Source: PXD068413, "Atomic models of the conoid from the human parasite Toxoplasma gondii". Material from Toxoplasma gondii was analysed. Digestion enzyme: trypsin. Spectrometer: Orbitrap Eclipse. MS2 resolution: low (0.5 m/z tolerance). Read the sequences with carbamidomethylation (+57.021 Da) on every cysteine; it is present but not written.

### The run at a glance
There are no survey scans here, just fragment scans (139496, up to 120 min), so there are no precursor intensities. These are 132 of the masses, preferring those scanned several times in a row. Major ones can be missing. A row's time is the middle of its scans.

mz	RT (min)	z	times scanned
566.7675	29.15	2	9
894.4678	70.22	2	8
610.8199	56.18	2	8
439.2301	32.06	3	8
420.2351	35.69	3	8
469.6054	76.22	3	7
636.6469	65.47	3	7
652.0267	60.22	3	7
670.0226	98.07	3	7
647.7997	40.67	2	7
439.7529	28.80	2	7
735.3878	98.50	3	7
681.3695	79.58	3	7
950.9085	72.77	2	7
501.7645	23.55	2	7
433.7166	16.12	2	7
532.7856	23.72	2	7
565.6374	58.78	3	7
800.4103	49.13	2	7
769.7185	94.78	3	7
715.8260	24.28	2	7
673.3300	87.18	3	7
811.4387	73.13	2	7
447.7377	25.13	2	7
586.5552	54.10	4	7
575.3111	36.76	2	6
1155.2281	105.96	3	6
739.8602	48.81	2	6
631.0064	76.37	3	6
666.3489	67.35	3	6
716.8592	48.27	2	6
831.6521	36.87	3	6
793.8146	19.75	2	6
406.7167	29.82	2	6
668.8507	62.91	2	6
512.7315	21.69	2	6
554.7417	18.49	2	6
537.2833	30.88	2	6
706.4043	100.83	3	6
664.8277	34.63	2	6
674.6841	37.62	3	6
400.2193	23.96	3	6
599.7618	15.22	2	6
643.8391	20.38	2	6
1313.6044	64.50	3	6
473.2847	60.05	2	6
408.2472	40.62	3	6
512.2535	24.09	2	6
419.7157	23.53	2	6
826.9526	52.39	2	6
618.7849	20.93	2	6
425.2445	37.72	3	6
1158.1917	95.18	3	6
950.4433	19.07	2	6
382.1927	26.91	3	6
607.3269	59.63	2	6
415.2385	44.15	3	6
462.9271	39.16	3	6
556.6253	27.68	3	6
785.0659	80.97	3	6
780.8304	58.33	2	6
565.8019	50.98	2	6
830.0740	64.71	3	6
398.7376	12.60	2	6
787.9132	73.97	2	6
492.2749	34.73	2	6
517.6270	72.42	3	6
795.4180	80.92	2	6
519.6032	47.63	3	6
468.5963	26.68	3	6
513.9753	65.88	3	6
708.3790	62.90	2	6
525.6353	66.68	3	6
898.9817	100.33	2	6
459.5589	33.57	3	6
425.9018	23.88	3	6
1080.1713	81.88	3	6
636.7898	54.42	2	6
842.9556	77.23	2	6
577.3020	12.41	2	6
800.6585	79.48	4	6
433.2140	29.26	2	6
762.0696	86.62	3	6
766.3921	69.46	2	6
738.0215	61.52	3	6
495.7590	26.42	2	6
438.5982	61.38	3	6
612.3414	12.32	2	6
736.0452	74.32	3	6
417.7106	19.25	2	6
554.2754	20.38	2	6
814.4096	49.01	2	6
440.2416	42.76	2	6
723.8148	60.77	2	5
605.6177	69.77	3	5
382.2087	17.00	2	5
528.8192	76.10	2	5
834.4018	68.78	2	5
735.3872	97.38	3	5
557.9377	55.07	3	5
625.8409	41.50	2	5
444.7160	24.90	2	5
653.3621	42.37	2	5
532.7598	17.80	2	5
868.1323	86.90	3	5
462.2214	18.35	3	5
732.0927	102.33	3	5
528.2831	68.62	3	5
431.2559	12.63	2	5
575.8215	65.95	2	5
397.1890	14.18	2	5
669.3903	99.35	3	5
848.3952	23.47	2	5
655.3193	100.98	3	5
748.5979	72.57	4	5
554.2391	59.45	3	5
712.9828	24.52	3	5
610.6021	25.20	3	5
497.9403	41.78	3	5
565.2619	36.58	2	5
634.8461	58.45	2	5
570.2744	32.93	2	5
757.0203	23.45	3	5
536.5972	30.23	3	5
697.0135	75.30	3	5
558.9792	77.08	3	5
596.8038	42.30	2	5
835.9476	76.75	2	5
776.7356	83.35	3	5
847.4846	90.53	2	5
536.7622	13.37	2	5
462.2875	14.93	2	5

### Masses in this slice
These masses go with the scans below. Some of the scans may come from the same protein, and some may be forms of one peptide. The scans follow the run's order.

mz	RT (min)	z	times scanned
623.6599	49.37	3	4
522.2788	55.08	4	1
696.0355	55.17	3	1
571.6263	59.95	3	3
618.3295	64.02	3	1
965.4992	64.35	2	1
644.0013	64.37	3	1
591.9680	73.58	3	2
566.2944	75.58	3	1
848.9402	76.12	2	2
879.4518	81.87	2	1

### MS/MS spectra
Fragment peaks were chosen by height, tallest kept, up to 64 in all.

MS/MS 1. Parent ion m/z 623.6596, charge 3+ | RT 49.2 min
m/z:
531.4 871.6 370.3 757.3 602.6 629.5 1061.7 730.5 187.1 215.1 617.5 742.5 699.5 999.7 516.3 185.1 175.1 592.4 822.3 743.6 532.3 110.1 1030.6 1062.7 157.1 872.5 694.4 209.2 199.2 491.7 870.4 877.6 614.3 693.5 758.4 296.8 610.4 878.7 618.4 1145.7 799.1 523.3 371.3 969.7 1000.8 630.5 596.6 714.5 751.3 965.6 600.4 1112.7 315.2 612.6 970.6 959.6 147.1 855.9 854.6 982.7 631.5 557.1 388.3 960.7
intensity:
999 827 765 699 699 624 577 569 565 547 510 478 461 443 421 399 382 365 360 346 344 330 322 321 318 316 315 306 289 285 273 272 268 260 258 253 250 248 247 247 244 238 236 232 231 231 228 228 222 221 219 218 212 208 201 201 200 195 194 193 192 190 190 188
Fragment annotation: 175.1 y1 +R; 516.3 y4 +NVK; 629.5 y5 +L; 315.2 y5++; 742.5 y6 +L; 871.6 y7 +E; 999.7 y8 +Q; 1112.7 y9 +L; 557.1 y9++; 209.2 b2 +HA; 523.3 b5 +ENA; 610.4 b6 +S; 757.3 b7 +M[Oxidation]; 870.4 b8 +L; 157.1 y1-H2O; 854.6 y7-NH3; 110.1 Imm-H; 758.4 b7 isotope; 872.5 y7 isotope; 1000.8 y8 isotope
Shortlist:
* HAENASM[Oxidation]LQELLNVKR (0.99)
Protein: Uncharacterized protein (TGRH88_077910, A0A7J6K5A7)

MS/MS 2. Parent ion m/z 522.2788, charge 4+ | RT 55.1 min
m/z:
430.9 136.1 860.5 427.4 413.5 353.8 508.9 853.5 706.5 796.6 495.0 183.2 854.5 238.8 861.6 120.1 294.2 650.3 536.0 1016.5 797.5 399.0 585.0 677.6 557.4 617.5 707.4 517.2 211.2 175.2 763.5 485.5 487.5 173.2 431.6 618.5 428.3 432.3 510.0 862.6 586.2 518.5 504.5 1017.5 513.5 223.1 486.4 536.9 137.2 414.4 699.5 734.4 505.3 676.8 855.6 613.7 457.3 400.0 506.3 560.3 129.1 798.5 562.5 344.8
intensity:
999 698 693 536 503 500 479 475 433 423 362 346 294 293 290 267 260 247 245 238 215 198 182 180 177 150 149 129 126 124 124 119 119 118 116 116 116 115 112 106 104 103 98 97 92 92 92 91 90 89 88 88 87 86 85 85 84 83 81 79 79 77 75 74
Fragment annotation: 175.2 y1 +R; 650.3 y5; 763.5 y6 +L; 860.5 y7 +P; 430.9 y7++; 487.5 y8++ +L; 536.0 y9++ +P; 617.5 y10++ +Y; 294.2 b2 +RH; 504.5 b4 +PL; 706.5 b6 +SD; 353.8 b6++; 853.5 b7 +F; 427.4 b7++; 1016.5 b8 +Y; 508.9 b8++; 557.4 b9++ +P; 613.7 b10++ +L; 432.3 y3-H2O; 344.8 b6-H2O++; 129.1 a1; 120.1 Imm-F; 136.1 Imm-Y; 707.4 b6 isotope; 854.5 b7 isotope; 861.6 y7 isotope; 1017.5 b8 isotope
Shortlist:
* RHPLSDFYPLPLEAM[Oxidation]KR (0.99)
Protein: Uncharacterized protein (TGRH88_077910, A0A7J6K5A7)

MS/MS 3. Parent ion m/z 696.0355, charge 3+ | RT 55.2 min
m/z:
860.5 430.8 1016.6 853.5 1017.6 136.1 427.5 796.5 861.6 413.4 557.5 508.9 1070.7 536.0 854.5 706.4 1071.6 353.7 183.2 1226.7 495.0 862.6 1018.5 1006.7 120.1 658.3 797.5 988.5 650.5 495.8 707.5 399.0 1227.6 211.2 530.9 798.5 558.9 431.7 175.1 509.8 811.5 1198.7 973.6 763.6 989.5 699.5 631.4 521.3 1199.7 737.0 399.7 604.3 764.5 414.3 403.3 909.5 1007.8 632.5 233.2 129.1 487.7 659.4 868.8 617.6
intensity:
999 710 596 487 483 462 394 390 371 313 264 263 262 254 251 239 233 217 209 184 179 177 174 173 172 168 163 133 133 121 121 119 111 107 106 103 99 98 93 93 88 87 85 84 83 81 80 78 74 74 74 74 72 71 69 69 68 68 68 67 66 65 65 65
Same neutral mass as scan 2, at another charge and at about the same time. Recurring here: scan 2's b9++, y1, y5, y6, y7, y7++, y9++ and y10++.
Fragment annotation: 175.1 y1 +R; 521.3 y4 +AM[Oxidation]K; 650.5 y5 +E; 763.6 y6 +L; 860.5 y7 +P; 430.8 y7++; 973.6 y8 +L; 1070.7 y9 +P; 536.0 y9++; 617.6 y10++ +Y; 706.4 b6; 353.7 b6++; 853.5 b7 +F; 427.5 b7++; 1016.6 b8 +Y; 508.9 b8++; 557.5 b9++ +P; 1226.7 b10 +L; 129.1 a1; 120.1 Imm-F; 136.1 Imm-Y; 707.5 b6 isotope; 854.5 b7 isotope; 861.6 y7 isotope; 1017.6 b8 isotope; 1227.6 b10 isotope
Shortlist:
* RHPLSDFYPLPLEAM[Oxidation]KR (0.99)
Protein: Uncharacterized protein (TGRH88_077910, A0A7J6K5A7)

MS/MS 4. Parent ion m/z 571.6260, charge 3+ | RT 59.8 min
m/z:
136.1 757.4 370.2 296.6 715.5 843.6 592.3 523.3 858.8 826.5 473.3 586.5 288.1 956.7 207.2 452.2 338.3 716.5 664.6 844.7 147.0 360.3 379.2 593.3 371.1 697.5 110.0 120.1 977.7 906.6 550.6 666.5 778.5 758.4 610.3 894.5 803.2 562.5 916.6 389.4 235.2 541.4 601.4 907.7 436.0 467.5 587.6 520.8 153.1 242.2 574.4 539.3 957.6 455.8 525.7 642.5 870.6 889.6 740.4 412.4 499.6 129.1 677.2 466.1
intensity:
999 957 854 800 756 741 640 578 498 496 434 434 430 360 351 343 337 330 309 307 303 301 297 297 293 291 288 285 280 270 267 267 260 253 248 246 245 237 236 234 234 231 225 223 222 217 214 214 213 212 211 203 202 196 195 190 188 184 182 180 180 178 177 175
Against scan 1, this peptide measures about 156.10 Da lighter. The peaks in common include that scan's b5, b6, b7 and b8. Shifted by that mass: scan 1's y4 to 360.3 (y3 here), y5 to 473.3 (y4 here), y6 to 586.5 (y5 here), y7 to 715.5 (y6 here), y8 to 843.6 (y7 here).
Fragment annotation: 147.0 y1 +K; 360.3 y3 +NV; 473.3 y4 +L; 586.5 y5 +L; 715.5 y6 +E; 843.6 y7 +Q; 956.7 y8 +L; 338.3 b3 +HAE; 452.2 b4 +N; 523.3 b5 +A; 610.3 b6 +S; 757.4 b7 +M[Oxidation]; 379.2 b7++; 870.6 b8 +L; 436.0 b8++; 129.1 y1-H2O; 697.5 y6-H2O; 592.3 b6-H2O; 370.2 b7-H2O++; 587.6 y5 isotope; 716.5 y6 isotope; 758.4 b7 isotope; 844.7 y7 isotope; 957.6 y8 isotope
Shortlist:
* HAENASM[Oxidation]LQELLNVK (0.99)
Protein: Uncharacterized protein (TGRH88_077910, A0A7J6K5A7)

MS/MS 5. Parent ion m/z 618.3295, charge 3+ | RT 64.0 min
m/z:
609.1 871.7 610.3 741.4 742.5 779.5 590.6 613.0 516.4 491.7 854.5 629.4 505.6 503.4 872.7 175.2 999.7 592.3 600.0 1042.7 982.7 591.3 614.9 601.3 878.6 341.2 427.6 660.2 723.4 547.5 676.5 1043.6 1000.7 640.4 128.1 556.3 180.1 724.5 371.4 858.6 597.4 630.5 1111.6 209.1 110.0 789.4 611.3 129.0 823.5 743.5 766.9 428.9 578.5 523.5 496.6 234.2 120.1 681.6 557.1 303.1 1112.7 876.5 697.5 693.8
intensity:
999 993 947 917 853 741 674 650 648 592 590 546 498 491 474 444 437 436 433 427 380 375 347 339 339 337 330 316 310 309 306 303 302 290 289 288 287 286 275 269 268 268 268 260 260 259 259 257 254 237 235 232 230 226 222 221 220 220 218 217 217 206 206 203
Compared with scan 1, this peptide measures about 15.99 Da lighter. The peaks in common include scan 1's b2, b5, y1, y4, y5, y7 and y8. Moved by the same mass: scan 1's b7 to 741.4, b8 to 854.5.
Fragment annotation: 175.2 y1 +R; 303.1 y2 +K; 516.4 y4 +NV; 629.4 y5 +L; 871.7 y7 +EL; 999.7 y8 +Q; 858.6 y15++; 209.1 b2 +HA; 523.5 b5 +ENA; 741.4 b7 +SM; 371.4 b7++; 854.5 b8 +L; 427.6 b8++; 491.7 b9++ +Q; 1111.6 b10 +E; 556.3 b10++; 613.0 b11++ +L; 723.4 b7-H2O; 766.9 b14-H2O++; 110.0 Imm-H; 630.5 y5 isotope; 872.7 y7 isotope; 1000.7 y8 isotope
Shortlist:
* HAENASMLQELLNVKR (0.99)
Protein: Uncharacterized protein (TGRH88_077910, A0A7J6K5A7)

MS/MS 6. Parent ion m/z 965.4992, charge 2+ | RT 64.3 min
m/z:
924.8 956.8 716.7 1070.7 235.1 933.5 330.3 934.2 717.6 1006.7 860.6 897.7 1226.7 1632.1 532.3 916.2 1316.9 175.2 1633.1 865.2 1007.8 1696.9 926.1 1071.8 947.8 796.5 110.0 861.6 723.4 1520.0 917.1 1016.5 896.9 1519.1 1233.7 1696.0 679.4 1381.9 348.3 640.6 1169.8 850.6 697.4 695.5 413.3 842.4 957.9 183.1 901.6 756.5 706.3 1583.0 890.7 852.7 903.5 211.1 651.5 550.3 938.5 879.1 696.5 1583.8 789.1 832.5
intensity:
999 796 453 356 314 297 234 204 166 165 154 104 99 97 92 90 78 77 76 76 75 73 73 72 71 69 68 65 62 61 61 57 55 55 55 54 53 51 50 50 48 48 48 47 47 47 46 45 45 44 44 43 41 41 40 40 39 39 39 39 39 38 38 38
Compared with scan 3, this peptide measures about 156.10 Da lighter. The peaks in common include that scan's y1 and y9. Moved by the same mass: scan 3's b6 to 550.3 (b5 here), b7 to 697.4 (b6 here).
Fragment annotation: 175.2 y1 +R; 1070.7 y9; 1233.7 y10 +Y; 1583.0 y13 +SDF; 1696.0 y14 +L; 235.1 b2 +HP; 348.3 b3 +L; 550.3 b5 +SD; 697.4 b6 +F; 330.3 b3-H2O; 532.3 b5-H2O; 679.4 b6-H2O; 842.4 b7-H2O; 832.5 a7; 1381.9 a12; 860.6 y7 or b7; 956.8 precursor-H2O++; 1071.8 y9 isotope; 1583.8 y13 isotope
Shortlist:
* HPLSDFYPLPLEAM[Oxidation]KR (0.99)
Protein: Uncharacterized protein (TGRH88_077910, A0A7J6K5A7)

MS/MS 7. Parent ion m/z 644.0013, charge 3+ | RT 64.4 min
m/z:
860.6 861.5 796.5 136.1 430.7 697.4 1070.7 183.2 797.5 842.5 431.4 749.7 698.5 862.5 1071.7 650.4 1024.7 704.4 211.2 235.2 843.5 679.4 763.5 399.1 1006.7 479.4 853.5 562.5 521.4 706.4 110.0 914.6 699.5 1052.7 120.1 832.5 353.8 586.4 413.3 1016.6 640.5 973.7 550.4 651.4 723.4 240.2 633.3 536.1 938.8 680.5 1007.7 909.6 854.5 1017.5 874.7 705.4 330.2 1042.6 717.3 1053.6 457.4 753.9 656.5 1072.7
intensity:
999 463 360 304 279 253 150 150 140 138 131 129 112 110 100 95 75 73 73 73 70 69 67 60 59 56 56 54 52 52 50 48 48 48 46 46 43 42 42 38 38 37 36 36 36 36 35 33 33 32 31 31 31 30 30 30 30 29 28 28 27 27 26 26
The same neutral mass as scan 6, in a different charge state and at about the same time. Recurring here: scan 6's b2, b5 and b6.
Fragment annotation: 521.4 y4; 650.4 y5 +E; 763.5 y6 +L; 860.6 y7 +P; 973.7 y8 +L; 235.2 b2 +HP; 550.4 b5 +LSD; 697.4 b6 +F; 633.3 y5-NH3; 330.2 b3-H2O; 679.4 b6-H2O; 832.5 a7; 430.7 b7++ or y7++; 842.5 b7-H2O or y7-H2O; 1070.7 y9 or b9; 120.1 Imm-F; 136.1 Imm-Y; 651.4 y5 isotope; 680.5 b6-H2O isotope; 698.5 b6 isotope; 861.5 y7 isotope
Shortlist:
* HPLSDFYPLPLEAM[Oxidation]KR (0.99)
Protein: Uncharacterized protein (TGRH88_077910, A0A7J6K5A7)

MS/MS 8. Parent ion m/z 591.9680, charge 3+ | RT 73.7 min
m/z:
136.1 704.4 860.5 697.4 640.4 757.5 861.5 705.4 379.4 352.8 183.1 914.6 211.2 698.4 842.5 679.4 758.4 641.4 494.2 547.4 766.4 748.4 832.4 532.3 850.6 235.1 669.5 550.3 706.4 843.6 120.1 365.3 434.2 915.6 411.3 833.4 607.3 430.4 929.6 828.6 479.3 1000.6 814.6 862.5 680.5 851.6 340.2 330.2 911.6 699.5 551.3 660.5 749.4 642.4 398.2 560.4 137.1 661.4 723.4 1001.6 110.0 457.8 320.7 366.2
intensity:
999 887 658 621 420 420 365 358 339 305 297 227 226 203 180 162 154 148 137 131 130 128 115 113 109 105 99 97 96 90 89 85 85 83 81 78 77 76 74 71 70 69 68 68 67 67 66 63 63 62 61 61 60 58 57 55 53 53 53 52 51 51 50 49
Compared with scan 7, the neutral mass is about 156.10 Da lighter. Recurring here: scan 7's b2, b5 and b6. Shifted by that mass: scan 7's y4 to 365.3 (y3 here), y5 to 494.2 (y4 here), y6 to 607.3 (y5 here), y7 to 704.4 (y6 here).
Fragment annotation: 365.3 y3 +AM[Oxidation]K; 183.1 y3++; 494.2 y4 +E; 607.3 y5 +L; 704.4 y6 +P; 352.8 y6++; 914.6 y8 +PL; 457.8 y8++; 235.1 b2 +HP; 550.3 b5 +LSD; 697.4 b6 +F; 860.5 b7 +Y; 479.3 b8++ +P; 814.6 b14++; 330.2 b3-H2O; 532.3 b5-H2O; 679.4 b6-H2O; 842.5 b7-H2O; 669.5 a6; 120.1 Imm-F; 136.1 Imm-Y; 680.5 b6-H2O isotope; 698.4 b6 isotope; 843.6 b7-H2O isotope; 861.5 b7 isotope; 915.6 y8 isotope
Shortlist:
* HPLSDFYPLPLEAM[Oxidation]K (0.99)
Protein: Uncharacterized protein (TGRH88_077910, A0A7J6K5A7)

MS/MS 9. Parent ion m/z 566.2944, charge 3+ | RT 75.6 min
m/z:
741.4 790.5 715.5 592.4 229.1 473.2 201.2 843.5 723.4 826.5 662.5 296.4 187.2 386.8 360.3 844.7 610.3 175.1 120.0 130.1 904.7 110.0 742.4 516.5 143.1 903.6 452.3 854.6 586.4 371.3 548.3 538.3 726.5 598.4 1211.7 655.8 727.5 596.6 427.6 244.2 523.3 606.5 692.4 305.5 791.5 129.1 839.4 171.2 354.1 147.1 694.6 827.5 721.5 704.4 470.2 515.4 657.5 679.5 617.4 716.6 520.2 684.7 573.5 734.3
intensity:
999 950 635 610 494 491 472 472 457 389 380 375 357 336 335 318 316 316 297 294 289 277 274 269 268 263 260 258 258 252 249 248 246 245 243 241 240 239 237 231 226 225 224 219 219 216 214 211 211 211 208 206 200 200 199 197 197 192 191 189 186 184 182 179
Against scan 4, this peptide measures about 15.99 Da lighter. Recurring here: scan 4's b5, b6, y1, y3, y4, y5, y6 and y7. Moved by the same mass, divided by the ion's charge: scan 4's b7 to 741.4, b7++ to 371.3, b8 to 854.6.
Fragment annotation: 147.1 y1 +K; 360.3 y3 +NV; 473.2 y4 +L; 586.4 y5 +L; 715.5 y6 +E; 843.5 y7 +Q; 452.3 b4; 523.3 b5 +A; 610.3 b6 +S; 741.4 b7 +M; 371.3 b7++; 854.6 b8 +L; 726.5 b13++; 129.1 y1-H2O; 723.4 b7-H2O; 716.6 y6 isotope; 742.4 b7 isotope; 844.7 y7 isotope
Shortlist:
* HAENASMLQELLNVK (0.99)
Protein: Uncharacterized protein (TGRH88_077910, A0A7J6K5A7)

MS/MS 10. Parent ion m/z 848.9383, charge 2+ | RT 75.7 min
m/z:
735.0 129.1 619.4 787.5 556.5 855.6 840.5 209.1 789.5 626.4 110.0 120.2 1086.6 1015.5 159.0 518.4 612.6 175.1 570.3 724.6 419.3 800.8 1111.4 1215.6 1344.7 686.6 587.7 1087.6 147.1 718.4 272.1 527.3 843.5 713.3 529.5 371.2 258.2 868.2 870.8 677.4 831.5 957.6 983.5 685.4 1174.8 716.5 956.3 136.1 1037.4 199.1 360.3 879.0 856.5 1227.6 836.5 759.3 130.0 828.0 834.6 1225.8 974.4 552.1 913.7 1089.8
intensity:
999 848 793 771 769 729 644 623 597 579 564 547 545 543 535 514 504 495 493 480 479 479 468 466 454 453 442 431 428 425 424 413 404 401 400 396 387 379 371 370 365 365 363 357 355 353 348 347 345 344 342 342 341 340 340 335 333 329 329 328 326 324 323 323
The same neutral mass as scan 9, in a different charge state and at about the same time. Shared peaks include scan 9's y1, y3 and y7.
Fragment annotation: 147.1 y1 +K; 360.3 y3 +NV; 843.5 y7; 1087.6 y9 +ML; 1174.8 y10 +S; 209.1 b2 +HA; 1111.4 b10; 129.1 y1-H2O
Shortlist:
* HAENASMLQELLNVK (0.99)
Protein: Uncharacterized protein (TGRH88_077910, A0A7J6K5A7)

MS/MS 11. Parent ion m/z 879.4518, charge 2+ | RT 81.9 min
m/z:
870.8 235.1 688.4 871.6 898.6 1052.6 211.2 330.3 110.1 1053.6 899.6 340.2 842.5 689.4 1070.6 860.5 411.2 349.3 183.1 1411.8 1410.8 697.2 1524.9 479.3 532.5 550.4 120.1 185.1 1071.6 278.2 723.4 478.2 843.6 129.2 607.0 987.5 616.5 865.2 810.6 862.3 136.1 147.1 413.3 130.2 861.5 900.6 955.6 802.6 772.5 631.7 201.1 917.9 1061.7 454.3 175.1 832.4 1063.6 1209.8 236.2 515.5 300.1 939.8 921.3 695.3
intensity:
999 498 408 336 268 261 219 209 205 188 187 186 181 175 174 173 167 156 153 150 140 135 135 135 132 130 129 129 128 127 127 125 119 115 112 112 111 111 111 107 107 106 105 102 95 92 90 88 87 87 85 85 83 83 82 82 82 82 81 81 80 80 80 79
Against scan 8, the neutral mass is about 15.99 Da lighter. Recurring here: that scan's b2, b5 and b7. Shifted by that mass: scan 8's y3 to 349.3, y4 to 478.2, y6 to 688.4, y8 to 898.6.
Fragment annotation: 147.1 y1 +K; 278.2 y2 +M; 349.3 y3 +A; 478.2 y4 +E; 688.4 y6 +PL; 898.6 y8 +PL; 1061.7 y9 +Y; 1410.8 y12 +SDF; 235.1 b2 +HP; 550.4 b5 +LSD; 860.5 b7 +FY; 1070.6 b9 +PL; 129.2 y1-H2O; 330.3 b3-H2O; 842.5 b7-H2O; 1052.6 b9-H2O; 870.8 precursor-H2O++; 120.1 Imm-F; 136.1 Imm-Y; 689.4 y6 isotope; 843.6 b7-H2O isotope; 861.5 b7 isotope; 899.6 y8 isotope; 1053.6 b9-H2O isotope; 1071.6 b9 isotope; 1411.8 y12 isotope
Shortlist:
* HPLSDFYPLPLEAMK (0.99)
Protein: Uncharacterized protein (TGRH88_077910, A0A7J6K5A7)

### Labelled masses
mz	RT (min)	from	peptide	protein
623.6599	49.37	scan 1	HAENASM[Oxidation]LQELLNVKR	Uncharacterized protein (A0A7J6K5A7)
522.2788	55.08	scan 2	RHPLSDFYPLPLEAM[Oxidation]KR	Uncharacterized protein (A0A7J6K5A7)
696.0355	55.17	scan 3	RHPLSDFYPLPLEAM[Oxidation]KR	Uncharacterized protein (A0A7J6K5A7)
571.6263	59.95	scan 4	HAENASM[Oxidation]LQELLNVK	Uncharacterized protein (A0A7J6K5A7)
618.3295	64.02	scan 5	HAENASMLQELLNVKR	Uncharacterized protein (A0A7J6K5A7)
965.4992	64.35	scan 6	HPLSDFYPLPLEAM[Oxidation]KR	Uncharacterized protein (A0A7J6K5A7)
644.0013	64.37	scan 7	HPLSDFYPLPLEAM[Oxidation]KR	Uncharacterized protein (A0A7J6K5A7)
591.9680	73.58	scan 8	HPLSDFYPLPLEAM[Oxidation]K	Uncharacterized protein (A0A7J6K5A7)
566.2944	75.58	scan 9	HAENASMLQELLNVK	Uncharacterized protein (A0A7J6K5A7)
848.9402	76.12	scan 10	HAENASMLQELLNVK	Uncharacterized protein (A0A7J6K5A7)
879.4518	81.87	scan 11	HPLSDFYPLPLEAMK	Uncharacterized protein (A0A7J6K5A7)

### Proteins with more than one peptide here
- Scans 1, 2, 3, 4, 5, 6, 7, 8, 9, 10 and 11: 5 peptides of Uncharacterized protein (TGRH88_077910, A0A7J6K5A7). These scans cover residues 101-132 of its 674 residues.